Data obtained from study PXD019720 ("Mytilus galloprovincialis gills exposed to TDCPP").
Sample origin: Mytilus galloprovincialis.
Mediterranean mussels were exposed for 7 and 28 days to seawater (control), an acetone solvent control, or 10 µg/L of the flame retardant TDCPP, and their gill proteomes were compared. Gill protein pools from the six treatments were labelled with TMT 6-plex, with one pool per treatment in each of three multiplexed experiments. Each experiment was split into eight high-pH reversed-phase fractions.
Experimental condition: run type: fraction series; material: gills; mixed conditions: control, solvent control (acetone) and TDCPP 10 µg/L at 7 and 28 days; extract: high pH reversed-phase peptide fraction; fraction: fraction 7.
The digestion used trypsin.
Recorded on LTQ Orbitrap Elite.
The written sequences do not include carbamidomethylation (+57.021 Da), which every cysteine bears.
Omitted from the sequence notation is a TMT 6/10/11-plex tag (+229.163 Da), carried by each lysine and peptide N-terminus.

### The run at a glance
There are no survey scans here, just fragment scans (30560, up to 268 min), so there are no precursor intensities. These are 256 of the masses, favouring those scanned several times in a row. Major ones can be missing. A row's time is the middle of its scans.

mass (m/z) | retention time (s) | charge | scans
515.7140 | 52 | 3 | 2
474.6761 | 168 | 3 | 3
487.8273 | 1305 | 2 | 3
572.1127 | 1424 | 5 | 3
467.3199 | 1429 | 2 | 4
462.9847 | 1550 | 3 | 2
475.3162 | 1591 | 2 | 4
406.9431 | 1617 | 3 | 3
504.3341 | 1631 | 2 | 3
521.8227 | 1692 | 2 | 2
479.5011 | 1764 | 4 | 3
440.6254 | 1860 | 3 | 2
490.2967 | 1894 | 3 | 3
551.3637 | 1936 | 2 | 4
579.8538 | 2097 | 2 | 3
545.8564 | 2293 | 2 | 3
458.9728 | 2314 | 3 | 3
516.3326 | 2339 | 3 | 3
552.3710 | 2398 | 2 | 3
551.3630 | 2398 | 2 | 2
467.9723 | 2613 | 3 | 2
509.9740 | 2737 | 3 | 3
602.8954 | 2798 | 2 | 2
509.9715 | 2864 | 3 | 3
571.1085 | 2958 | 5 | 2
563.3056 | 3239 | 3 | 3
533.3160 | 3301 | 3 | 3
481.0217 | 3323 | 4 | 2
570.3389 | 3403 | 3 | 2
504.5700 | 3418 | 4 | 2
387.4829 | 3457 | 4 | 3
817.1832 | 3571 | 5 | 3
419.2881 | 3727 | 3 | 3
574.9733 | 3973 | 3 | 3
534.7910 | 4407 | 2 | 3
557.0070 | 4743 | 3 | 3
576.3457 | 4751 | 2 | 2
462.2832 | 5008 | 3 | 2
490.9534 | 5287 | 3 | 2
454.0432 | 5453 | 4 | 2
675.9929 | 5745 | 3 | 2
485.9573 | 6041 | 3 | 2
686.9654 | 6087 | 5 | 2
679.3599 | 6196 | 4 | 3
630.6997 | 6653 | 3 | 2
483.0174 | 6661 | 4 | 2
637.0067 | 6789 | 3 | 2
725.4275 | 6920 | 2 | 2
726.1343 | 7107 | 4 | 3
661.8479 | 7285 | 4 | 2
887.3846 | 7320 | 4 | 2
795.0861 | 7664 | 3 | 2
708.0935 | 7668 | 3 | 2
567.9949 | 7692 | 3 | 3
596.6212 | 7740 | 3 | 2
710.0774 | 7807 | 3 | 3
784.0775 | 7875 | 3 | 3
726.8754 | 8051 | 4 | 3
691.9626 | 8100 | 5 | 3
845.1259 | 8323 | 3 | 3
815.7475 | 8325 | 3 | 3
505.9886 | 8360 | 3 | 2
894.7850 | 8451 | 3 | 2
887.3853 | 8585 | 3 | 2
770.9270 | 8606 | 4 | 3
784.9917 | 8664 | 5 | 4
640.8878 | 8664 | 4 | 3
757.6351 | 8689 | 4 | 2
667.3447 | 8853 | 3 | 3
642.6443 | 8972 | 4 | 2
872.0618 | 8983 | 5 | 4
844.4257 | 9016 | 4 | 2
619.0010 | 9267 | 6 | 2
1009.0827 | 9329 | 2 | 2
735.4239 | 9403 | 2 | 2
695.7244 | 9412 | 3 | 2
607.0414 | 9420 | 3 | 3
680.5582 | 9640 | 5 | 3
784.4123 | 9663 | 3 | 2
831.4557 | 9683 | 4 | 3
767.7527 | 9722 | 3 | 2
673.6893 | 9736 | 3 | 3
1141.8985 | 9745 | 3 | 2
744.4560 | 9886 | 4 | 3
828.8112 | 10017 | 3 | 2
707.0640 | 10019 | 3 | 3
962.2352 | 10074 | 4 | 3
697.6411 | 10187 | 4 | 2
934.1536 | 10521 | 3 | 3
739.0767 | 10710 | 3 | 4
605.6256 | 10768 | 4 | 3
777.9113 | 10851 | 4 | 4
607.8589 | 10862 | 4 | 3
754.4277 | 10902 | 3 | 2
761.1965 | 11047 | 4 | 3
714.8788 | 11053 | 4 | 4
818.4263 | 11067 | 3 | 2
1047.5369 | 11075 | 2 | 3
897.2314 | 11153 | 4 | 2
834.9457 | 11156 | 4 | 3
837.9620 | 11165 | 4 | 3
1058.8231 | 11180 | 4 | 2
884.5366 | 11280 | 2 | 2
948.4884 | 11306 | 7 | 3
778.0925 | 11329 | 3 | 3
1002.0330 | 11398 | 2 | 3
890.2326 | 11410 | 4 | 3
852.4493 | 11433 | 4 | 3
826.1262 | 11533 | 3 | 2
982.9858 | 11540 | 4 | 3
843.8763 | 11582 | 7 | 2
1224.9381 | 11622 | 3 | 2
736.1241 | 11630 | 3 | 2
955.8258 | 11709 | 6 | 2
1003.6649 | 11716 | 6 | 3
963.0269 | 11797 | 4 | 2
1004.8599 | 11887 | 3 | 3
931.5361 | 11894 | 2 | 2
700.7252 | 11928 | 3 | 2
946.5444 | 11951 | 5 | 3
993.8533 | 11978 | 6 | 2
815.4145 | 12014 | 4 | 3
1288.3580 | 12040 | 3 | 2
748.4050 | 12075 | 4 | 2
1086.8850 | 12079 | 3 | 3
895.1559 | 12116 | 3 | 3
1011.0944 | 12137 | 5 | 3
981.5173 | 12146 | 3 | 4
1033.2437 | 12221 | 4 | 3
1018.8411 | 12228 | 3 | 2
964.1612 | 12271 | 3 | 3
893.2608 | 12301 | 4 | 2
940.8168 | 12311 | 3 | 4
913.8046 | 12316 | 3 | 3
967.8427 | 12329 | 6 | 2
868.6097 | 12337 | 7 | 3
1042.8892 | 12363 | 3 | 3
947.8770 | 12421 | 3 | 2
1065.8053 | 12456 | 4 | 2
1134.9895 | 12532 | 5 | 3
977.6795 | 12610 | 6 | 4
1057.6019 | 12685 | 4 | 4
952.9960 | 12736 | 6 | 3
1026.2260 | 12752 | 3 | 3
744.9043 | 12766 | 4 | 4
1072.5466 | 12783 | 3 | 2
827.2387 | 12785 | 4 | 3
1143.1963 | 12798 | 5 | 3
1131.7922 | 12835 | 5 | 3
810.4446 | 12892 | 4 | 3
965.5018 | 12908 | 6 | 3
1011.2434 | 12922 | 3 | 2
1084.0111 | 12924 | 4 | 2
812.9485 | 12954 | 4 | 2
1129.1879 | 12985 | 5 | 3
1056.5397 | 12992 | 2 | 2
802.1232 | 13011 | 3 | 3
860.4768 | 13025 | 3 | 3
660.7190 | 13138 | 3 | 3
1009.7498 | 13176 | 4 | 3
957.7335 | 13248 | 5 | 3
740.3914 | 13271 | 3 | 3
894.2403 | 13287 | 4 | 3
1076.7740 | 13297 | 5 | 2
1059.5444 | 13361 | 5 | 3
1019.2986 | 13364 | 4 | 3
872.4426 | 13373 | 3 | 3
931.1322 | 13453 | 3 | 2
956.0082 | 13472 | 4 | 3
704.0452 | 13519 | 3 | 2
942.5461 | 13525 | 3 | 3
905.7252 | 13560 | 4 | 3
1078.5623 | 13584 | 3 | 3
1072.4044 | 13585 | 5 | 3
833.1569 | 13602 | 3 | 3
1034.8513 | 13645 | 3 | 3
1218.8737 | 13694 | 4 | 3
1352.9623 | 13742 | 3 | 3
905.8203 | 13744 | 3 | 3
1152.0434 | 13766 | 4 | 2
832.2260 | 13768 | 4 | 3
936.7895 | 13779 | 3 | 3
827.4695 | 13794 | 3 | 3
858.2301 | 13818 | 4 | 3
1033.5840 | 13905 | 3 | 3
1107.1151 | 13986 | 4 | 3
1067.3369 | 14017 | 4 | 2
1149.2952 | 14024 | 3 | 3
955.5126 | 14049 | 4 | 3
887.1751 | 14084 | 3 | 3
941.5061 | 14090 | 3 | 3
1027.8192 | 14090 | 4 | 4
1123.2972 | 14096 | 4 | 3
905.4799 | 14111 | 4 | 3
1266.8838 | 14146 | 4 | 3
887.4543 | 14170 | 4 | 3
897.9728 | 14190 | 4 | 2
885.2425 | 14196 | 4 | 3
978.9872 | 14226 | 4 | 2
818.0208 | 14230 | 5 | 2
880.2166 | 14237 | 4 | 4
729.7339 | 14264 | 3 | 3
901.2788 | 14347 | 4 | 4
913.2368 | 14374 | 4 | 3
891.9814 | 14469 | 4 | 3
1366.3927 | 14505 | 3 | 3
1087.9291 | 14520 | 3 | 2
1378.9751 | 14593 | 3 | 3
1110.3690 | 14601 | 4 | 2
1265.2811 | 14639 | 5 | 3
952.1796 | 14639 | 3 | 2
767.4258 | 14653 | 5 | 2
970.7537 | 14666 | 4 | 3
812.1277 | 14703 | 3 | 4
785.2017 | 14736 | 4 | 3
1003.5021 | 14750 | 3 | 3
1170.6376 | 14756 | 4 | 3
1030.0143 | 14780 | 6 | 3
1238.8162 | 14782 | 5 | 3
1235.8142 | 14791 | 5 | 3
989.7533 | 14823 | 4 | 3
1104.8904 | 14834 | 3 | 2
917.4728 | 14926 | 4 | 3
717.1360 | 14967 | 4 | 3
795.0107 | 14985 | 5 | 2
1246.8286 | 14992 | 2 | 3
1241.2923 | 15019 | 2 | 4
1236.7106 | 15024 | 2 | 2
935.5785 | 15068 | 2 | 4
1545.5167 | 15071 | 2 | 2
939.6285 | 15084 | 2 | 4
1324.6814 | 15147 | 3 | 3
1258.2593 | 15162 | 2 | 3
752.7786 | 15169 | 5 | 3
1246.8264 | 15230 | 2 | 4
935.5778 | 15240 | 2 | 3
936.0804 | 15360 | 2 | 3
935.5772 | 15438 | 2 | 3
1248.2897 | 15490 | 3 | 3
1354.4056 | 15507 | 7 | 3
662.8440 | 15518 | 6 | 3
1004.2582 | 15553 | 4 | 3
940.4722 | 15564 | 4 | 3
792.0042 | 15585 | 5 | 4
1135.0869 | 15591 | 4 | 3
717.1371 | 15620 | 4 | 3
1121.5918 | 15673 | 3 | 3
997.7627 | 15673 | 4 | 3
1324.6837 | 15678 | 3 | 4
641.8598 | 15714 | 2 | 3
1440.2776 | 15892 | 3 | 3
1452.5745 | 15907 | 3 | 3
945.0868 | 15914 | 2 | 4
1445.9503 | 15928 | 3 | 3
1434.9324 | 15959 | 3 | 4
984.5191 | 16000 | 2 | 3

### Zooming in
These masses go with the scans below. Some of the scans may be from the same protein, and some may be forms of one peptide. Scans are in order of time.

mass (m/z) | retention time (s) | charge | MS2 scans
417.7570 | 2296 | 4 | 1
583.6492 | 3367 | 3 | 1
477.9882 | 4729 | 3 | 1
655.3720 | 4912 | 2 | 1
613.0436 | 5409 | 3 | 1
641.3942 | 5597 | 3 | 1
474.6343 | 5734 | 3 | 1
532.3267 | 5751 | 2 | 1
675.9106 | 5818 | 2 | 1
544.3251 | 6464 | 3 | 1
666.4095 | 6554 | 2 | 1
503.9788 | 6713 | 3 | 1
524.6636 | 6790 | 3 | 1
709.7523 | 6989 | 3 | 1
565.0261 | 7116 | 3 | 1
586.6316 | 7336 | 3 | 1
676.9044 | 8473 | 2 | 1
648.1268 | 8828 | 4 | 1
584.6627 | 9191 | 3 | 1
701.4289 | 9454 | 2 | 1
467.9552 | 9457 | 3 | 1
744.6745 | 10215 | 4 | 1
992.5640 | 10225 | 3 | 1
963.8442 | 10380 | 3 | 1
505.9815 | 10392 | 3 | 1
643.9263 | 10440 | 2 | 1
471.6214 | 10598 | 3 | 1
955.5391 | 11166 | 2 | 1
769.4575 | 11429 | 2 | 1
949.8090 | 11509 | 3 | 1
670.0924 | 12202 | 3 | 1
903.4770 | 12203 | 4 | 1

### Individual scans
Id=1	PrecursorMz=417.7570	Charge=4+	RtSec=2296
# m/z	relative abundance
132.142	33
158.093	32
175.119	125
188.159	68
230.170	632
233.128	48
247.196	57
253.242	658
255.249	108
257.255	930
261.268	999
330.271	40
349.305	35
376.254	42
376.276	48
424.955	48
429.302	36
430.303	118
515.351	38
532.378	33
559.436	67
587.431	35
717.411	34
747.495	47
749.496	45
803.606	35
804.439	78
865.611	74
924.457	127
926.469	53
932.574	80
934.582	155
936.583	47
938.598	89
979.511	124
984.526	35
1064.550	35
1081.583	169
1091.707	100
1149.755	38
Fragment matches:
| m/z | ion |
|---|---|
| 175.12 | y1 |
| 532.38 | y2 |
| 984.53 | y6 |
| 1081.58 | y7 |
| 587.43 | b1 |
| 934.58 | b4 |
| 158.09 | y1-NH3 |
| 515.35 | y2-NH3 |
| 717.41 | y4-NH3 |
| 804.44 | y5-NH3 |
| 1064.55 | y7-NH3 |
| 559.44 | a1 |
| 230.17 | tag ion |
Call: KPYSSDKR - very likely, 90%
From: Advillin (MGAL_10B091153, A0A8B6C281)

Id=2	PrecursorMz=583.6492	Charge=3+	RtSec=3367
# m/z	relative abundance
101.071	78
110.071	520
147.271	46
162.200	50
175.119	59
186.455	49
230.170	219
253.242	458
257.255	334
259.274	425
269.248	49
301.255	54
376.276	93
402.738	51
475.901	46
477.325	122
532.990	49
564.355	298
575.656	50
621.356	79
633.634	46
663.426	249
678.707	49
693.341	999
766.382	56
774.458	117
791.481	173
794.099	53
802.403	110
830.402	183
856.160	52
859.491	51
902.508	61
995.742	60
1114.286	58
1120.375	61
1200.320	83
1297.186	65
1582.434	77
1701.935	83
Fragment matches:
| m/z | ion |
|---|---|
| 376.28 | y1 |
| 477.33 | y2 |
| 564.36 | y3 |
| 663.43 | y4 |
| 791.48 | y5 |
| 693.34 | b5 |
| 830.40 | b6 |
| 774.46 | y5-NH3 |
| 902.51 | y6-NH3 |
| 802.40 | a6 |
| 101.07 | Q immonium |
| 110.07 | H immonium |
| 230.17 | tag ion |
Call: FSGGDHQQVSTK - near certain, 99%
From: Phosphoinositide phospholipase C (MGAL_10B063215, A0A8B6GJX6)

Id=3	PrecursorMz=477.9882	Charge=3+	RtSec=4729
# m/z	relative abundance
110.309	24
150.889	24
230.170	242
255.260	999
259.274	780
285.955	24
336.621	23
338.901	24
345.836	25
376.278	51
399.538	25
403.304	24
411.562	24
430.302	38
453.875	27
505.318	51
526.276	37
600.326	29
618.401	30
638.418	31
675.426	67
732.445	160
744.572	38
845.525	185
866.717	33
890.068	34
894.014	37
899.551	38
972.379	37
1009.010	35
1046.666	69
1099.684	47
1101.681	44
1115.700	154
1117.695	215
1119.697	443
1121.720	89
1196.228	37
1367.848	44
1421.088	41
Fragment matches:
| m/z | ion |
|---|---|
| 376.28 | y1 |
| 505.32 | y2 |
| 618.40 | y3 |
| 675.43 | y4 |
| 732.45 | y5 |
| 845.53 | y6 |
| 230.17 | tag ion |
Call: KIGGLEK - very likely, 90%
From: Fucolectin tachylectin-4 pentraxin-1 domain-containing protein (MGAL_10B059956, A0A8B6E4M4)

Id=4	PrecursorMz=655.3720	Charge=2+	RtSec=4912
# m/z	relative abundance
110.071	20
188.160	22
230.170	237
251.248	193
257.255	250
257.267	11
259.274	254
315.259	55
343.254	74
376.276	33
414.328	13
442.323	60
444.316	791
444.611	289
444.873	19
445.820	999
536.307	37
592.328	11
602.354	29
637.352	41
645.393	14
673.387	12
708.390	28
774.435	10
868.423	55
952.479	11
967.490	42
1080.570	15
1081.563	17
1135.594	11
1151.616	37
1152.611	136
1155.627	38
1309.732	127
Fragment matches:
| m/z | ion |
|---|---|
| 376.28 | y1 |
| 536.31 | y2 |
| 637.35 | y3 |
| 708.39 | y4 |
| 868.42 | y5 |
| 967.49 | y6 |
| 343.25 | b1 |
| 442.32 | b2 |
| 602.35 | b3 |
| 673.39 | b4 |
| 774.44 | b5 |
| 315.26 | a1 |
| 414.33 | a2 |
| 645.39 | a4 |
| 1309.73 | precursor |
| 230.17 | tag ion |
Call: LVCATCK - very likely, 90%
From: RNA helicase (MGAL_10B054244, A0A8B6DFS3)

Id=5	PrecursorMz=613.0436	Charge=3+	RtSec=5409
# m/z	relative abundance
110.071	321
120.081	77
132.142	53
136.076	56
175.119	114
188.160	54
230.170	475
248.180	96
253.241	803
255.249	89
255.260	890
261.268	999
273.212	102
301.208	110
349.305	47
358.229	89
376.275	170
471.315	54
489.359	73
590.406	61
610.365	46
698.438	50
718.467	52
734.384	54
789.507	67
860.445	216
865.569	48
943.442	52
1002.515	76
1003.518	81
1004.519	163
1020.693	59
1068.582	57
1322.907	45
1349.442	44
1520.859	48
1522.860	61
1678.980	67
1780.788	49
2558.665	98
Fragment matches:
| m/z | ion |
|---|---|
| 376.28 | y1 |
| 489.36 | y2 |
| 590.41 | y3 |
| 718.47 | y4 |
| 789.51 | y5 |
| 120.08 | F immonium |
| 230.17 | tag ion |
Call: EKNAFAQTIK - very likely, 90%
From: Heat shock 70 kDa protein (MGAL_10B050492, A0A8B6ET28)

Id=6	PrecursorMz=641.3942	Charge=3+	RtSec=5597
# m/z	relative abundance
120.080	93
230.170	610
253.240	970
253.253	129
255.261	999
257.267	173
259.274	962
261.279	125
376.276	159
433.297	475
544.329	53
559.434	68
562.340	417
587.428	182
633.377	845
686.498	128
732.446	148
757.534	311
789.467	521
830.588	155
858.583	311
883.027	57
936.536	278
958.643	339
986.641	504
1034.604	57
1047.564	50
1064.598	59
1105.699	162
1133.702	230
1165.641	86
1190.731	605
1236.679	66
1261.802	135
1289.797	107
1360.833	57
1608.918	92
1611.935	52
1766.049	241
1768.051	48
Fragment matches:
| m/z | ion |
|---|---|
| 376.28 | y1 |
| 433.30 | y2 |
| 562.34 | y3 |
| 633.38 | y4 |
| 732.45 | y5 |
| 789.47 | y6 |
| 936.54 | y7 |
| 1064.60 | y8 |
| 1165.64 | y9 |
| 1236.68 | y10 |
| 587.43 | b1 |
| 686.50 | b2 |
| 757.53 | b3 |
| 858.58 | b4 |
| 986.64 | b5 |
| 1133.70 | b6 |
| 1190.73 | b7 |
| 1289.80 | b8 |
| 1360.83 | b9 |
| 544.33 | y3-H2O |
| 1047.56 | y8-NH3 |
| 559.43 | a1 |
| 830.59 | a4 |
| 958.64 | a5 |
| 1261.80 | a8 |
| 120.08 | F immonium |
| 230.17 | tag ion |
Call: KVATQFGVAEGK - near certain, 99%
From: ATP synthase-coupling factor 6, mitochondrial (MGAL_10B092373A, A0A8B6GBE6)

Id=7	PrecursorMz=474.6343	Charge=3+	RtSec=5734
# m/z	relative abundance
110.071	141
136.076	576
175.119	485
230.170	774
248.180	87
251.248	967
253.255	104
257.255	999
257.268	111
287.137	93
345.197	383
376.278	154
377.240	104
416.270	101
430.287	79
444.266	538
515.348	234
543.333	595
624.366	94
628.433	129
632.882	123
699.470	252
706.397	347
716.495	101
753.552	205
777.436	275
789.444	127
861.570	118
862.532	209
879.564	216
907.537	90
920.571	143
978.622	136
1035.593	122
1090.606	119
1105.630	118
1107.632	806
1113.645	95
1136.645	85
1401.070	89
Fragment matches:
| m/z | ion |
|---|---|
| 376.28 | y1 |
| 716.50 | y4 |
| 879.56 | y5 |
| 978.62 | y6 |
| 345.20 | b1 |
| 444.27 | b2 |
| 543.33 | b3 |
| 706.40 | b4 |
| 430.29 | y2-NH3 |
| 699.47 | y4-NH3 |
| 862.53 | y5-NH3 |
| 416.27 | a2 |
| 136.08 | Y immonium |
| 230.17 | tag ion |
Call: DVVYRLAK - near certain, 99%
From: Uncharacterized protein (MGAL_10B065456, A0A8B6GRE4)

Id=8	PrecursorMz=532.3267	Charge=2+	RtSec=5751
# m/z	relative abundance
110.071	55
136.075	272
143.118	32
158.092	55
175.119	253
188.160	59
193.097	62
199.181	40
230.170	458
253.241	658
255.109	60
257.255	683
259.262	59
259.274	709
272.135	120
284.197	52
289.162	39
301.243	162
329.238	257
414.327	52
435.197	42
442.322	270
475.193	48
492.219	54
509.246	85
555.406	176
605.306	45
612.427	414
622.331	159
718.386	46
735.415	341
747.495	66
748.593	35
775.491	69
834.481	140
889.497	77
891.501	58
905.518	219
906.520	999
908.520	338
Fragment matches:
| m/z | ion |
|---|---|
| 175.12 | y1 |
| 289.16 | y2 |
| 509.25 | y4 |
| 622.33 | y5 |
| 735.42 | y6 |
| 329.24 | b1 |
| 442.32 | b2 |
| 555.41 | b3 |
| 612.43 | b4 |
| 775.49 | b5 |
| 158.09 | y1-NH3 |
| 272.14 | y2-NH3 |
| 435.20 | y3-NH3 |
| 492.22 | y4-NH3 |
| 605.31 | y5-NH3 |
| 718.39 | y6-NH3 |
| 301.24 | a1 |
| 414.33 | a2 |
| 747.50 | a5 |
| 284.20 | int(LIG) |
| 136.08 | Y immonium |
| 230.17 | tag ion |
Call: VLIGYNR - near certain, 99%
From: Lethal(2) giant larvae protein (MGAL_10B029402, A0A8B6C278)

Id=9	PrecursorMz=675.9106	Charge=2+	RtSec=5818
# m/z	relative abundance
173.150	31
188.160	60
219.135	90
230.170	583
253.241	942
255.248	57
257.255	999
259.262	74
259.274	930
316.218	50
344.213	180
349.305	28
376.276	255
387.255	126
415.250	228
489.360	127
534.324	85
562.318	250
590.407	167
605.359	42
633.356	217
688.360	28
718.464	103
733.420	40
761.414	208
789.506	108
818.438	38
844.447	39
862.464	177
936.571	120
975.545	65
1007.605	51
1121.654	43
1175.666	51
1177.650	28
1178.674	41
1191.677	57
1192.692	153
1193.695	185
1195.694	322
Against scan 5, the neutral mass is about 486.30 Da lighter. Recurring here: scan 5's y1, y2, y3, y4 and y5.
Fragment matches:
| m/z | ion |
|---|---|
| 376.28 | y1 |
| 489.36 | y2 |
| 590.41 | y3 |
| 718.46 | y4 |
| 789.51 | y5 |
| 936.57 | y6 |
| 1007.61 | y7 |
| 344.21 | b1 |
| 415.25 | b2 |
| 562.32 | b3 |
| 633.36 | b4 |
| 761.41 | b5 |
| 862.46 | b6 |
| 975.55 | b7 |
| 844.45 | b6-H2O |
| 316.22 | a1 |
| 387.26 | a2 |
| 534.32 | a3 |
| 605.36 | a4 |
| 733.42 | a5 |
| 230.17 | tag ion |
Call: NAFAQTIK - near certain, 99%
From: Heat shock 70 kDa protein (MGAL_10B050492, A0A8B6ET28)

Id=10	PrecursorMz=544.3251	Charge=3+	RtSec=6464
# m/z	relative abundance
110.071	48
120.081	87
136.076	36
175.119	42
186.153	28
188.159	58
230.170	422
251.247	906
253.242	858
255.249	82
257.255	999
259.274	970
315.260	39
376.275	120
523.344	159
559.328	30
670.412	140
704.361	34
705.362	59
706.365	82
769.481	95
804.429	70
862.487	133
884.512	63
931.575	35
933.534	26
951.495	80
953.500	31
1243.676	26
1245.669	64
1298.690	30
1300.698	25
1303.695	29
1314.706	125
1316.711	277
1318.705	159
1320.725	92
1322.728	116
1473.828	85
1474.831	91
Fragment matches:
| m/z | ion |
|---|---|
| 376.28 | y1 |
| 523.34 | y2 |
| 670.41 | y3 |
| 769.48 | y4 |
| 884.51 | y5 |
| 862.49 | b3 |
| 120.08 | F immonium |
| 230.17 | tag ion |
Call: CKDVFFK - very likely, 90%
From: Heat shock 70 kDa protein (MGAL_10B050492, A0A8B6ET28)

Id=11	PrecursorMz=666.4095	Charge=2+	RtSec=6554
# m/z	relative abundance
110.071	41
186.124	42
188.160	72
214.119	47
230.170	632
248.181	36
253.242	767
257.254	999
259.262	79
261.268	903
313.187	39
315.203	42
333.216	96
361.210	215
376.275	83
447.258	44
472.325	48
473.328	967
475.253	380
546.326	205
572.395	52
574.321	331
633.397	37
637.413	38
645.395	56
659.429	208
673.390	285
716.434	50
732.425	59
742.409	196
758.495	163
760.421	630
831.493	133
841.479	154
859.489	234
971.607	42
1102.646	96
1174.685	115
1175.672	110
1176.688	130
Fragment matches:
| m/z | ion |
|---|---|
| 376.28 | y1 |
| 473.33 | y2 |
| 572.40 | y3 |
| 659.43 | y4 |
| 758.50 | y5 |
| 971.61 | y7 |
| 361.21 | b1 |
| 475.25 | b2 |
| 574.32 | b3 |
| 673.39 | b4 |
| 760.42 | b5 |
| 859.49 | b6 |
| 742.41 | b5-H2O |
| 841.48 | b6-H2O |
| 333.22 | a1 |
| 447.26 | a2 |
| 546.33 | a3 |
| 645.40 | a4 |
| 732.43 | a5 |
| 831.49 | a6 |
| 186.12 | int(NV-CO) |
| 214.12 | int(NV) |
| 313.19 | int(NVV) |
| 230.17 | tag ion |
Call: MNVVSVPK - near certain, 99%
From: Advillin (MGAL_10B091153, A0A8B6C281)

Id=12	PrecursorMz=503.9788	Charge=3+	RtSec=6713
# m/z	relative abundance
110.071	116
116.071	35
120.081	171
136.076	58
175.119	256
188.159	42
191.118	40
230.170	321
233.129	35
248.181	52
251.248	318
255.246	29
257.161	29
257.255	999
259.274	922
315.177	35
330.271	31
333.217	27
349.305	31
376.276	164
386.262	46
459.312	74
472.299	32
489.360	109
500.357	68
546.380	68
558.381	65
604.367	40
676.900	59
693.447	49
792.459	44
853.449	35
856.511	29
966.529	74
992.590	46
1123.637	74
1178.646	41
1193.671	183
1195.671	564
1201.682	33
Fragment matches:
| m/z | ion |
|---|---|
| 175.12 | y1 |
| 500.36 | y4 |
| 792.46 | y6 |
| 1123.64 | b5 |
| 257.16 | y2-NH3 |
| 333.22 | a1 |
| 136.08 | Y immonium |
| 230.17 | tag ion |
Call: MKYELLVR - very likely, 90%
From: C-type lectin domain-containing protein (MGAL_10B092243A, A0A8B6CV91)

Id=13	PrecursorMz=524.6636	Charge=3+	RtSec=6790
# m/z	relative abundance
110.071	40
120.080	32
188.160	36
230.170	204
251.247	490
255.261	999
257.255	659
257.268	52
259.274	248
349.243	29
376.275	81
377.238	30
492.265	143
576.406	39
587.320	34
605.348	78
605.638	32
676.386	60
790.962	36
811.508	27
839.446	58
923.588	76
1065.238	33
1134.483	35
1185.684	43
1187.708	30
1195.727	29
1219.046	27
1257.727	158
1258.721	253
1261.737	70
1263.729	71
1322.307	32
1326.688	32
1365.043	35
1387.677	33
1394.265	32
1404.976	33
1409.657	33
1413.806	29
Fragment matches:
| m/z | ion |
|---|---|
| 376.28 | y1 |
| 377.24 | b1 |
| 492.27 | b2 |
| 605.35 | b3 |
| 676.39 | b4 |
| 839.45 | b5 |
| 349.24 | a1 |
| 120.08 | F immonium |
| 230.17 | tag ion |
Call: FDLAYKK - very likely, 90%
From: Fucolectin tachylectin-4 pentraxin-1 domain-containing protein (MGAL_10B059956, A0A8B6E4M4)

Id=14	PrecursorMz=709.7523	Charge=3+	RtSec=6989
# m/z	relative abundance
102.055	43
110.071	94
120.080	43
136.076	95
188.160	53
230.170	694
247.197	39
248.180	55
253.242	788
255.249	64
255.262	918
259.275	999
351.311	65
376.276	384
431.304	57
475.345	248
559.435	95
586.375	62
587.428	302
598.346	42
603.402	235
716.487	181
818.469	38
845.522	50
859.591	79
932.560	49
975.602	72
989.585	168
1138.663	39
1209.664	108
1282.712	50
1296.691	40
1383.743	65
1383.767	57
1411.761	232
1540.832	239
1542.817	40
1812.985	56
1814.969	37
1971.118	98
Fragment matches:
| m/z | ion |
|---|---|
| 376.28 | y1 |
| 475.35 | y2 |
| 603.40 | y3 |
| 716.49 | y4 |
| 845.52 | y5 |
| 932.56 | y6 |
| 989.59 | y7 |
| 1209.66 | y9 |
| 1296.69 | y10 |
| 1540.83 | y12 |
| 587.43 | b1 |
| 975.60 | b5 |
| 1138.66 | b6 |
| 598.35 | b7^2 |
| 1282.71 | b8 |
| 1411.76 | b9 |
| 586.38 | y3-NH3 |
| 559.44 | a1 |
| 1383.77 | a9 |
| 102.06 | E immonium |
| 120.08 | F immonium |
| 136.08 | Y immonium |
| 230.17 | tag ion |
Call: KPFSGYGSELQVK - near certain, 99%
From: Aminopeptidase B (MGAL_10B020735, A0A8B6FG19)

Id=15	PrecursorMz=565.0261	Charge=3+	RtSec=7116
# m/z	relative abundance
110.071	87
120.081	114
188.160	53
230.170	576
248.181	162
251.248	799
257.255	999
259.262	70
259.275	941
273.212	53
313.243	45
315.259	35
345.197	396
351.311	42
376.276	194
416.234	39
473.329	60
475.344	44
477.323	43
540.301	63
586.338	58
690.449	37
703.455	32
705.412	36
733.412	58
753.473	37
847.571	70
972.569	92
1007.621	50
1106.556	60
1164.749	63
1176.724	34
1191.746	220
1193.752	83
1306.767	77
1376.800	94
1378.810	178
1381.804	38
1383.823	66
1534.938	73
Fragment matches:
| m/z | ion |
|---|---|
| 376.28 | y1 |
| 847.57 | y3 |
| 1164.75 | y6 |
| 345.20 | b1 |
| 416.23 | b2 |
| 586.34 | b4 |
| 733.41 | b5 |
| 705.41 | a5 |
| 120.08 | F immonium |
| 230.17 | tag ion |
Call: N(deam)AIGFINKK - near certain, 99%
From: Advillin (MGAL_10B091153, A0A8B6C281)

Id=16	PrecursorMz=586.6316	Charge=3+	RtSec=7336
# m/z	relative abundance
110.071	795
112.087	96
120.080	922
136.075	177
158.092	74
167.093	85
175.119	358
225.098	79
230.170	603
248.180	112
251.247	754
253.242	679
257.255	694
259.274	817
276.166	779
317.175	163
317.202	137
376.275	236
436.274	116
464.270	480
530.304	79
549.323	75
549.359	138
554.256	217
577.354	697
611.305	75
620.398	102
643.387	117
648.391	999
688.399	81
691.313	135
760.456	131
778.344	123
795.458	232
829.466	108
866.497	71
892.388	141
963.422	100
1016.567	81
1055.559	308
Fragment matches:
| m/z | ion |
|---|---|
| 175.12 | y1 |
| 276.17 | y2 |
| 554.26 | y4 |
| 691.31 | y5 |
| 778.34 | y6 |
| 892.39 | y7 |
| 963.42 | y8 |
| 317.20 | b1 |
| 464.27 | b2 |
| 577.35 | b3 |
| 648.39 | b4 |
| 795.46 | b5 |
| 866.50 | b6 |
| 158.09 | y1-NH3 |
| 436.27 | a2 |
| 549.36 | a3 |
| 620.40 | a4 |
| 225.10 | int(SH) |
| 110.07 | H immonium |
| 112.09 | R-NH3 immonium |
| 120.08 | F immonium |
| 136.08 | Y immonium |
| 230.17 | tag ion |
Call: SFLAFANSHYDTR - near certain, 99%
From: Phosphoinositide phospholipase C (MGAL_10B063215, A0A8B6GJX6)

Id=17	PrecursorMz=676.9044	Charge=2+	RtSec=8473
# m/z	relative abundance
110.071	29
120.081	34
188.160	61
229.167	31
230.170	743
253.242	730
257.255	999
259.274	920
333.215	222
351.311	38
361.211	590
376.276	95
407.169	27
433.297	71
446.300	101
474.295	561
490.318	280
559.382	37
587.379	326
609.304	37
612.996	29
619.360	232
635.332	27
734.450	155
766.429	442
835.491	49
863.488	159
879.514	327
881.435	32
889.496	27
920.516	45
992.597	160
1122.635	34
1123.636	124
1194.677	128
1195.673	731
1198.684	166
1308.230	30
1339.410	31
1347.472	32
Fragment matches:
| m/z | ion |
|---|---|
| 376.28 | y1 |
| 433.30 | y2 |
| 490.32 | y3 |
| 619.36 | y4 |
| 766.43 | y5 |
| 879.51 | y6 |
| 992.60 | y7 |
| 361.21 | b1 |
| 474.30 | b2 |
| 587.38 | b3 |
| 734.45 | b4 |
| 863.49 | b5 |
| 920.52 | b6 |
| 333.22 | a1 |
| 446.30 | a2 |
| 559.38 | a3 |
| 835.49 | a5 |
| 120.08 | F immonium |
| 230.17 | tag ion |
Call: MIIFEGGK - near certain, 99%
From: Advillin (MGAL_10B091153, A0A8B6C281)

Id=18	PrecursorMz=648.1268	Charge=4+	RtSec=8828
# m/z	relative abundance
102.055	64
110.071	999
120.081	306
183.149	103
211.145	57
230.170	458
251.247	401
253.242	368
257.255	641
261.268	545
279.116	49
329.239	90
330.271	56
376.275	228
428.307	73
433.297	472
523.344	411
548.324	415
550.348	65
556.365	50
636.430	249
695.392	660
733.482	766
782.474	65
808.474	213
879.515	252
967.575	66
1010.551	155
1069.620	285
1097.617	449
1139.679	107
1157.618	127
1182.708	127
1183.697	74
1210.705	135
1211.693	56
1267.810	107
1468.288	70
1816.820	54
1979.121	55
Fragment matches:
| m/z | ion |
|---|---|
| 376.28 | y1 |
| 433.30 | y2 |
| 548.32 | y3 |
| 695.39 | y4 |
| 808.47 | y5 |
| 879.52 | y6 |
| 1010.55 | y7 |
| 1157.62 | y8 |
| 329.24 | b1 |
| 428.31 | b2 |
| 556.37 | b3 |
| 550.35 | b6^2 |
| 279.12 | int(FM) |
| 102.06 | E immonium |
| 110.07 | H immonium |
| 120.08 | F immonium |
| 230.17 | tag ion |
Call: VVQGKEPVHFMAIFDGK - near certain, 99%
From: Advillin (MGAL_10B091153, A0A8B6C281)

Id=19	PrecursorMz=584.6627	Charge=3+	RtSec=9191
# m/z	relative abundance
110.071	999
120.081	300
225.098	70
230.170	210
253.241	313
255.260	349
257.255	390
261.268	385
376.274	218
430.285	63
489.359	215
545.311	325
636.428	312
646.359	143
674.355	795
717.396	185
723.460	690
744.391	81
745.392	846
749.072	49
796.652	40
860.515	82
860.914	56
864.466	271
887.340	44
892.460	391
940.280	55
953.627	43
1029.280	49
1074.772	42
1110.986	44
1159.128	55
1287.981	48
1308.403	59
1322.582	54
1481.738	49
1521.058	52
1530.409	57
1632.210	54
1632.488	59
Fragment matches:
| m/z | ion |
|---|---|
| 376.27 | y1 |
| 489.36 | y2 |
| 636.43 | y3 |
| 723.46 | y4 |
| 860.52 | y5 |
| 430.29 | b2 |
| 545.31 | b3 |
| 674.36 | b4 |
| 745.39 | b5 |
| 892.46 | b6 |
| 646.36 | a4 |
| 717.40 | a5 |
| 864.47 | a6 |
| 225.10 | int(HS) |
| 110.07 | H immonium |
| 120.08 | F immonium |
| 230.17 | tag ion |
Call: SIDEAFHSFLK - near certain, 99%
From: Heat shock 70 kDa protein (MGAL_10B050492, A0A8B6ET28)

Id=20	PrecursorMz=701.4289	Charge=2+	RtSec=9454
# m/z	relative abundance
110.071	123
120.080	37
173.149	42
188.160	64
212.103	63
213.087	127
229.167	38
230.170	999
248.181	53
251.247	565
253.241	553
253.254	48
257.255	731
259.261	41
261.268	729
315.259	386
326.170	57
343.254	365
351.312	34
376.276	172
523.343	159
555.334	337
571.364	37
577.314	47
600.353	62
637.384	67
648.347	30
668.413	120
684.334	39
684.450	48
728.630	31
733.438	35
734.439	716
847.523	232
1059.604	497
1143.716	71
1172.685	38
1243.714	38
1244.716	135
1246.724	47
Fragment matches:
| m/z | ion |
|---|---|
| 376.28 | y1 |
| 523.34 | y2 |
| 637.38 | y3 |
| 734.44 | y4 |
| 847.52 | y5 |
| 1059.60 | y7 |
| 343.25 | b1 |
| 555.33 | b3 |
| 668.41 | b4 |
| 315.26 | a1 |
| 326.17 | int(PDL) |
| 684.33 | int(PDLPNF) |
| 120.08 | F immonium |
| 230.17 | tag ion |
Call: LPDLPNFK - near certain, 99%
From: AP-3 complex subunit sigma (MGAL_10B022932, A0A8B6DZQ6)

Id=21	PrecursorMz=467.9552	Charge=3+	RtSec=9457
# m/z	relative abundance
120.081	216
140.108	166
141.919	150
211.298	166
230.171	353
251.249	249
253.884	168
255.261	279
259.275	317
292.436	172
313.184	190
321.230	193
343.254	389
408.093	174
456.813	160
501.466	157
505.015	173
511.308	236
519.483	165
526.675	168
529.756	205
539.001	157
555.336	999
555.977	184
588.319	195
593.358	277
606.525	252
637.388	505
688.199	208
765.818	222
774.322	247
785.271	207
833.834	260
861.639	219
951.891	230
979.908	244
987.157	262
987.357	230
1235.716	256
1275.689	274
The same neutral mass as scan 20, at another charge and at about the same time. Recurring here: scan 20's b1, b3 and y3.
Fragment matches:
| m/z | ion |
|---|---|
| 637.39 | y3 |
| 343.25 | b1 |
| 555.34 | b3 |
| 120.08 | F immonium |
| 230.17 | tag ion |
Call: LPDLPNFK - likely, 80% / another sequence or form - long shot, 20%
From: AP-3 complex subunit sigma (MGAL_10B022932, A0A8B6DZQ6), if the peptide is right

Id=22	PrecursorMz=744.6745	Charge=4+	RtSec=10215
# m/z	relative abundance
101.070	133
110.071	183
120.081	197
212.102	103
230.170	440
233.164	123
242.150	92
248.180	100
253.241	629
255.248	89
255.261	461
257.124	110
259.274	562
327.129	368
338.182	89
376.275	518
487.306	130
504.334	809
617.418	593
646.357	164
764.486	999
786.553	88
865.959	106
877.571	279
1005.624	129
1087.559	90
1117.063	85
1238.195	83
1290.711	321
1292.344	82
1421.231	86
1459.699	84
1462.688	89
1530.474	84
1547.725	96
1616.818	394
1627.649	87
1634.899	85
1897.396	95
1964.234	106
Fragment matches:
| m/z | ion |
|---|---|
| 376.28 | y1 |
| 504.33 | y2 |
| 617.42 | y3 |
| 764.49 | y4 |
| 877.57 | y5 |
| 1005.62 | y6 |
| 1290.71 | b8 |
| 1616.82 | b11 |
| 487.31 | y2-NH3 |
| 212.10 | int(PN) |
| 242.15 | int(IQ) |
| 257.12 | int(QQ) |
| 327.13 | int(DPN) |
| 101.07 | Q immonium |
| 120.08 | F immonium |
| 230.17 | tag ion |
Call: QKQTSSGDPNDLIQQLFIQK - very likely, 90%
From: ATP synthase-coupling factor 6, mitochondrial (MGAL_10B092373A, A0A8B6GBE6)

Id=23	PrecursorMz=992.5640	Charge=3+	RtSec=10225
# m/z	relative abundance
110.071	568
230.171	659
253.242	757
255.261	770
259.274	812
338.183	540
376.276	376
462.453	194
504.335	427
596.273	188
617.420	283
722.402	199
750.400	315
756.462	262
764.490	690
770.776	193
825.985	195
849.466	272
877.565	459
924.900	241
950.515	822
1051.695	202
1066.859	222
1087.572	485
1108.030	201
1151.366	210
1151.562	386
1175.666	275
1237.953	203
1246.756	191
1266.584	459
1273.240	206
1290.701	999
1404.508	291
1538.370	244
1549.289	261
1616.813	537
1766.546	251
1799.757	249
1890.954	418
The same neutral mass as scan 22, at another charge and at about the same time. Recurring here: that scan's b8, b11, y1, y2, y3, y4 and y5.
Fragment matches:
| m/z | ion |
|---|---|
| 376.28 | y1 |
| 504.34 | y2 |
| 617.42 | y3 |
| 764.49 | y4 |
| 877.57 | y5 |
| 1246.76 | y8 |
| 1175.67 | b7 |
| 1290.70 | b8 |
| 1616.81 | b11 |
| 230.17 | tag ion |
Call: QKQTSSGDPNDLIQQLFIQK - very likely, 90%
From: ATP synthase-coupling factor 6, mitochondrial (MGAL_10B092373A, A0A8B6GBE6)

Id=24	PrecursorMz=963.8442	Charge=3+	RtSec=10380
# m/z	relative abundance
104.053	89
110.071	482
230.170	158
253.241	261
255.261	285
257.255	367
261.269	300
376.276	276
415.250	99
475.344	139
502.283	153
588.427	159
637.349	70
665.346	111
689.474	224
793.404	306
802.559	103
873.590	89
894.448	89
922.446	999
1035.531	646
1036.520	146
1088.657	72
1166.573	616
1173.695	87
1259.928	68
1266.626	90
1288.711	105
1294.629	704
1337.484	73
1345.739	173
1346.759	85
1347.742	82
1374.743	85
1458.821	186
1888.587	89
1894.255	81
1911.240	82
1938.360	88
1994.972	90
Fragment matches:
| m/z | ion |
|---|---|
| 376.28 | y1 |
| 475.34 | y2 |
| 588.43 | y3 |
| 689.47 | y4 |
| 802.56 | y5 |
| 873.59 | y6 |
| 1173.70 | y9 |
| 1345.74 | y11 |
| 1458.82 | y12 |
| 415.25 | b2 |
| 502.28 | b3 |
| 665.35 | b4 |
| 793.40 | b5 |
| 922.45 | b6 |
| 1035.53 | b7 |
| 1166.57 | b8 |
| 1294.63 | b9 |
| 637.35 | a4 |
| 894.45 | a6 |
| 1266.63 | a9 |
| 104.05 | M immonium |
| 110.07 | H immonium |
| 230.17 | tag ion |
Call: GQSYQELMQHLGDGNEALTLVK - near certain, 99%
From: Advillin (MGAL_10B091153, A0A8B6C281)

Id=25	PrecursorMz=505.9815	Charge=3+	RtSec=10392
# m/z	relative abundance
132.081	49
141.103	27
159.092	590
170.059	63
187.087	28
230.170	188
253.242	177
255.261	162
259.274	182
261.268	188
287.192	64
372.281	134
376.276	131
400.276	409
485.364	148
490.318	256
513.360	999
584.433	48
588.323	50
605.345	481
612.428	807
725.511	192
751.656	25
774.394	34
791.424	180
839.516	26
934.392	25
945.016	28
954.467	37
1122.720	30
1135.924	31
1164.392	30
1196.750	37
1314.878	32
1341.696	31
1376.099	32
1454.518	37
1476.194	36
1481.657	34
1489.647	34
Fragment matches:
| m/z | ion |
|---|---|
| 376.28 | y1 |
| 490.32 | y2 |
| 605.35 | y3 |
| 791.42 | y4 |
| 287.19 | b1 |
| 400.28 | b2 |
| 513.36 | b3 |
| 612.43 | b4 |
| 725.51 | b5 |
| 588.32 | y3-NH3 |
| 774.39 | y4-NH3 |
| 372.28 | a2 |
| 485.36 | a3 |
| 584.43 | a4 |
| 159.09 | W immonium |
| 230.17 | tag ion |
Call: GLIVLWDNK - near certain, 99%
From: Lethal(2) giant larvae protein (MGAL_10B029402, A0A8B6C278)

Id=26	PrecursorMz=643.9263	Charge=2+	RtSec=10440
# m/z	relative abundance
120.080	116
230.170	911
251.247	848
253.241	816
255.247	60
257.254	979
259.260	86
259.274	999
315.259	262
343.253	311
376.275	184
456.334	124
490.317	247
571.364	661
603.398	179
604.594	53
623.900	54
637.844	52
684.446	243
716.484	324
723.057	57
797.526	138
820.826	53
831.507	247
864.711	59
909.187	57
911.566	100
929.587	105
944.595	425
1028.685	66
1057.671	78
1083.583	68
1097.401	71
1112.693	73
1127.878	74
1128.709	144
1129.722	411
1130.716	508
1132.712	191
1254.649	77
Fragment matches:
| m/z | ion |
|---|---|
| 376.28 | y1 |
| 490.32 | y2 |
| 603.40 | y3 |
| 716.48 | y4 |
| 831.51 | y5 |
| 944.60 | y6 |
| 343.25 | b1 |
| 456.33 | b2 |
| 571.36 | b3 |
| 684.45 | b4 |
| 797.53 | b5 |
| 911.57 | b6 |
| 315.26 | a1 |
| 230.17 | tag ion |
Call: ILDLLNK - very likely, 90% / ILDILNK - long shot, 5%
The I/L forms fit the peaks equally well.
From: RNA helicase (MGAL_10B063379, A0A126Q9D7)

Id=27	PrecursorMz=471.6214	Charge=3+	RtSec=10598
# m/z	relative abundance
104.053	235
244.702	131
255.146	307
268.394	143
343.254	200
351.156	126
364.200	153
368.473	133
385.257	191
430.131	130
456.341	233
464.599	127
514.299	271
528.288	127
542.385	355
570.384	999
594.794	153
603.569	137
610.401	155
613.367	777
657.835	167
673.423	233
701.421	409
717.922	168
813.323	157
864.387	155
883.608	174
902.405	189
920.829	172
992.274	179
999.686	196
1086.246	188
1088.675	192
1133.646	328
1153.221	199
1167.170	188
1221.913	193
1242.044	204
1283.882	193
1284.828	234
Fragment matches:
| m/z | ion |
|---|---|
| 385.26 | y3 |
| 514.30 | y4 |
| 613.37 | y5 |
| 343.25 | b1 |
| 456.34 | b2 |
| 570.38 | b3 |
| 701.42 | b4 |
| 255.15 | y2-NH3 |
| 542.39 | a3 |
| 673.42 | a4 |
| 104.05 | M immonium |
Call: ILNMVVEIPR - near certain, 99%
From: Inorganic pyrophosphatase (MGAL_10B029702, A0A8B6HD25)

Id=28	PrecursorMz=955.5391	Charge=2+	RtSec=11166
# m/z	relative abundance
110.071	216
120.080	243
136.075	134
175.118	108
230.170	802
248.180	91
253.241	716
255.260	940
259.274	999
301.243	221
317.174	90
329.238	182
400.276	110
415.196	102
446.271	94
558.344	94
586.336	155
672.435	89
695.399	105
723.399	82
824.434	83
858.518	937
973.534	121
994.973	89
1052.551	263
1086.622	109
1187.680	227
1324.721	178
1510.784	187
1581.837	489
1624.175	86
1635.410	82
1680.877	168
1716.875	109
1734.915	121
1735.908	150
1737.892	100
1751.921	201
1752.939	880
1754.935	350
Fragment matches:
| m/z | ion |
|---|---|
| 175.12 | y1 |
| 446.27 | y4 |
| 672.44 | y6 |
| 858.52 | y7 |
| 973.53 | y8 |
| 1086.62 | y9 |
| 1187.68 | y10 |
| 1324.72 | y11 |
| 1510.78 | y13 |
| 1581.84 | y14 |
| 329.24 | b1 |
| 400.28 | b2 |
| 586.34 | b4 |
| 723.40 | b5 |
| 824.43 | b6 |
| 1052.55 | b8 |
| 301.24 | a1 |
| 558.34 | a4 |
| 695.40 | a5 |
| 415.20 | int(LDW) |
| 110.07 | H immonium |
| 230.17 | tag ion |
Call: VAGEHTLDWLLAISR - near certain, 99%
From: F-box protein 36 (MGAL_10B004627, A0A8B6GJP2)

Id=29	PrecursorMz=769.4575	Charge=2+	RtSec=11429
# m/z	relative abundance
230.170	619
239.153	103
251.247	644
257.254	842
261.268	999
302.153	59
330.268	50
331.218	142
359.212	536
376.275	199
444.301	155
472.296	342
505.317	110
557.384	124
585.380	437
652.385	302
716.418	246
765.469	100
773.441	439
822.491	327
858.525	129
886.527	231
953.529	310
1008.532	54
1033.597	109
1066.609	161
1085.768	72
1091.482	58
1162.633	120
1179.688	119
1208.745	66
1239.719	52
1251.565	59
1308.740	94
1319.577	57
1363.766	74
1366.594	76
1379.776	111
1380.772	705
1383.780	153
Fragment matches:
| m/z | ion |
|---|---|
| 376.28 | y1 |
| 505.32 | y2 |
| 652.39 | y3 |
| 765.47 | y4 |
| 822.49 | y5 |
| 953.53 | y6 |
| 1066.61 | y7 |
| 1179.69 | y8 |
| 359.21 | b1 |
| 472.30 | b2 |
| 585.38 | b3 |
| 716.42 | b4 |
| 773.44 | b5 |
| 886.53 | b6 |
| 1033.60 | b7 |
| 1162.63 | b8 |
| 331.22 | a1 |
| 444.30 | a2 |
| 557.38 | a3 |
| 858.53 | a6 |
| 302.15 | int(LMG) |
| 230.17 | tag ion |
Call: ELLMGIFEK - near certain, 99%
From: RNA helicase (MGAL_10B063379, A0A126Q9D7)

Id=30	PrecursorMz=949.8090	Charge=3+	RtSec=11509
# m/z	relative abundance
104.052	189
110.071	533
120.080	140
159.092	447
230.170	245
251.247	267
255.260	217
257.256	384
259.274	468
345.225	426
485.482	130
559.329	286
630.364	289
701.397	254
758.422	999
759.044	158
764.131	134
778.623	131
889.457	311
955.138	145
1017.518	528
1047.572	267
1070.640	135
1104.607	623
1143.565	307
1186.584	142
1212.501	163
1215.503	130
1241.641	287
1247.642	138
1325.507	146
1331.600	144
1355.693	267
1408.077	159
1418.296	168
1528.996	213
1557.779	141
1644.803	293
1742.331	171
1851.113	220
Fragment matches:
| m/z | ion |
|---|---|
| 345.23 | y3 |
| 1047.57 | y9 |
| 1104.61 | y10 |
| 1241.64 | y11 |
| 1355.69 | y12 |
| 1557.78 | y14 |
| 1644.80 | y15 |
| 559.33 | b3 |
| 630.36 | b4 |
| 701.40 | b5 |
| 758.42 | b6 |
| 889.46 | b7 |
| 1017.52 | b8 |
| 1186.58 | b9-NH3 |
| 104.05 | M immonium |
| 110.07 | H immonium |
| 120.08 | F immonium |
| 159.09 | W immonium |
| 230.17 | tag ion |
Call: VTEAAGMQWSAMNHGDVFILDLGR - near certain, 99%
From: Advillin (MGAL_10B091153, A0A8B6C281)

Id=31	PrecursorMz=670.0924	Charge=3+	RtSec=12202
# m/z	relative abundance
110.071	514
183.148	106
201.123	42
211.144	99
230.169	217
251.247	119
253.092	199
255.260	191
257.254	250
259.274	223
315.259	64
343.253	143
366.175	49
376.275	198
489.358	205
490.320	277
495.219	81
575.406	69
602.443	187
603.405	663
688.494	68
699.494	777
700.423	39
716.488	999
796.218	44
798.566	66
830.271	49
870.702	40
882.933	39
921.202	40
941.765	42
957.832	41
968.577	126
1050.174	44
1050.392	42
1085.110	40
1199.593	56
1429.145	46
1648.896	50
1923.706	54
Fragment matches:
| m/z | ion |
|---|---|
| 376.28 | y1 |
| 489.36 | y2 |
| 602.44 | y3 |
| 699.49 | y4 |
| 798.57 | y5 |
| 343.25 | b1 |
| 490.32 | b2 |
| 603.41 | b3 |
| 716.49 | b4 |
| 968.58 | b6 |
| 315.26 | a1 |
| 575.41 | a3 |
| 688.49 | a4 |
| 183.15 | int(PL-CO) |
| 211.14 | int(PL) |
| 253.09 | int(HD) |
| 366.18 | int(IHD) |
| 495.22 | int(HDLE) |
| 110.07 | H immonium |
| 230.17 | tag ion |
Call: IFLIHDLEVPLLK - near certain, 99%
From: RNA helicase (MGAL_10B054244, A0A8B6DFS3)

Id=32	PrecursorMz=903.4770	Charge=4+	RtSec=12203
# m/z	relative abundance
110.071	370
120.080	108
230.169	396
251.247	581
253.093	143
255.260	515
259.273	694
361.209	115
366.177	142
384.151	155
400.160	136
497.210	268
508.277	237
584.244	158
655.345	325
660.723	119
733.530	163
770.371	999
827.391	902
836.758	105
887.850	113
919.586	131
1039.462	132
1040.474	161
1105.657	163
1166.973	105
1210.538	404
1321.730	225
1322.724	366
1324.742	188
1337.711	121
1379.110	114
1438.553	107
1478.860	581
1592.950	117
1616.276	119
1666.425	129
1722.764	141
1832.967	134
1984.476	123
Fragment matches:
| m/z | ion |
|---|---|
| 733.53 | y2 |
| 919.59 | y4 |
| 1105.66 | y6 |
| 1478.86 | y9 |
| 361.21 | b1 |
| 508.28 | b2 |
| 655.35 | b3 |
| 770.37 | b4 |
| 827.39 | b5 |
| 366.18 | int(HDI) |
| 384.15 | int(N(deam)GPN) |
| 400.16 | int(FHD) |
| 497.21 | int(PFHD) |
| 110.07 | H immonium |
| 120.08 | F immonium |
| 230.17 | tag ion |
Call: MFFN(deam)GPNGNIISPFHDIPLYADADKK via the M+1 peak - likely, 80% / another sequence or form - long shot, 20%
From: Inorganic pyrophosphatase (MGAL_10B029702, A0A8B6HD25), if the peptide is right

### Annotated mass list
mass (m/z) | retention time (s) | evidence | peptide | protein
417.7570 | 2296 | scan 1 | KPYSSDKR | Advillin (A0A8B6C281)
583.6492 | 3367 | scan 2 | FSGGDHQQVSTK | Phosphoinositide phospholipase C (A0A8B6GJX6)
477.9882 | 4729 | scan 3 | KIGGLEK | Fucolectin tachylectin-4 pentraxin-1 domain-containing protein (A0A8B6E4M4)
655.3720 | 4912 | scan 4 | LVCATCK | RNA helicase (A0A8B6DFS3)
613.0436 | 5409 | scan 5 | EKNAFAQTIK | Heat shock 70 kDa protein (A0A8B6ET28)
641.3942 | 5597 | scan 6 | KVATQFGVAEGK | ATP synthase-coupling factor 6, mitochondrial (A0A8B6GBE6)
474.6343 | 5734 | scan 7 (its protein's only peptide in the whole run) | DVVYRLAK | Uncharacterized protein (A0A8B6GRE4) (rests on one peptide)
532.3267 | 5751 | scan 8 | VLIGYNR | Lethal(2) giant larvae protein (A0A8B6C278)
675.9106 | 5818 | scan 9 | NAFAQTIK | Heat shock 70 kDa protein (A0A8B6ET28)
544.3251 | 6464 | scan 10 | CKDVFFK | Heat shock 70 kDa protein (A0A8B6ET28)
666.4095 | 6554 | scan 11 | MNVVSVPK | Advillin (A0A8B6C281)
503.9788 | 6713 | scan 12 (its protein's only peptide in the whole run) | MKYELLVR | C-type lectin domain-containing protein (A0A8B6CV91) (rests on one peptide)
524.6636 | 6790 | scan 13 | FDLAYKK | Fucolectin tachylectin-4 pentraxin-1 domain-containing protein (A0A8B6E4M4)
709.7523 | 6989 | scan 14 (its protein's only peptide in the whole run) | KPFSGYGSELQVK | Aminopeptidase B (A0A8B6FG19) (rests on one peptide)
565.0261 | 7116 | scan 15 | N(deam)AIGFINKK | Advillin (A0A8B6C281)
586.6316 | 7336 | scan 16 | SFLAFANSHYDTR | Phosphoinositide phospholipase C (A0A8B6GJX6)
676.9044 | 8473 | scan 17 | MIIFEGGK | Advillin (A0A8B6C281)
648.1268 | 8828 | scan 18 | VVQGKEPVHFMAIFDGK | Advillin (A0A8B6C281)
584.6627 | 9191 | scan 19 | SIDEAFHSFLK | Heat shock 70 kDa protein (A0A8B6ET28)
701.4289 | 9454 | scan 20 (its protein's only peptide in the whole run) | LPDLPNFK | AP-3 complex subunit sigma (A0A8B6DZQ6) (rests on one peptide)
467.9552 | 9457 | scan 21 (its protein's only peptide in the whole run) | LPDLPNFK (uncertain) | AP-3 complex subunit sigma (A0A8B6DZQ6), if the peptide is right (rests on one peptide)
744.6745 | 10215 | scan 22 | QKQTSSGDPNDLIQQLFIQK | ATP synthase-coupling factor 6, mitochondrial (A0A8B6GBE6)
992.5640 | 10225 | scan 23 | QKQTSSGDPNDLIQQLFIQK | ATP synthase-coupling factor 6, mitochondrial (A0A8B6GBE6)
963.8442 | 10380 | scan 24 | GQSYQELMQHLGDGNEALTLVK | Advillin (A0A8B6C281)
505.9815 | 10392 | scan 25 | GLIVLWDNK | Lethal(2) giant larvae protein (A0A8B6C278)
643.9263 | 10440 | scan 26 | ILDLLNK | RNA helicase (A0A126Q9D7)
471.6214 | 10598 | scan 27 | ILNMVVEIPR | Inorganic pyrophosphatase (A0A8B6HD25)
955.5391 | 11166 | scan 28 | VAGEHTLDWLLAISR | F-box protein 36 (A0A8B6GJP2)
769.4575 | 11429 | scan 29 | ELLMGIFEK | RNA helicase (A0A126Q9D7)
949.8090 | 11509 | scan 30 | VTEAAGMQWSAMNHGDVFILDLGR | Advillin (A0A8B6C281)
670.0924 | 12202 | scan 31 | IFLIHDLEVPLLK | RNA helicase (A0A8B6DFS3)
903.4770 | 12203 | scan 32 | MFFN(deam)GPNGNIISPFHDIPLYADADKK via the M+1 peak (uncertain) | Inorganic pyrophosphatase (A0A8B6HD25), if the peptide is right

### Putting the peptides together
- Scans 1, 11, 15, 17, 18, 24 and 30: 7 peptides of Advillin (MGAL_10B091153, A0A8B6C281). These scans cover residues 28-35, 152-175, 322-330, 484-508, 610-617 and 730-751 of its 794 residues.
- Scans 2 and 16: 2 peptides of Phosphoinositide phospholipase C (MGAL_10B063215, A0A8B6GJX6). These scans cover residues 648-659 and 1197-1209 of its 1241 residues.
- Scans 3 and 13: 2 peptides of Fucolectin tachylectin-4 pentraxin-1 domain-containing protein (MGAL_10B059956, A0A8B6E4M4). These scans cover residues 64-70 and 81-87 of its 171 residues.
- Scans 4 and 31: 2 peptides of RNA helicase (MGAL_10B054244, A0A8B6DFS3). These scans cover residues 844-850 and 909-921 of its 967 residues.
- Scans 5, 9, 10 and 19: 4 peptides of Heat shock 70 kDa protein (MGAL_10B050492, A0A8B6ET28). These scans cover residues 207-216, 259-269 and 472-478 of its 578 residues.
- Scans 6, 22 and 23: 2 peptides of ATP synthase-coupling factor 6, mitochondrial (MGAL_10B092373A, A0A8B6GBE6). These scans cover residues 30-49 and 81-92 of its 105 residues.
- Scans 8 and 25: 2 peptides of Lethal(2) giant larvae protein (MGAL_10B029402, A0A8B6C278). These scans cover residues 91-106 of its 178 residues.
- Scans 26 and 29: 2 peptides of RNA helicase (MGAL_10B063379, A0A126Q9D7). These scans cover residues 66-74 and 185-191 of its 443 residues.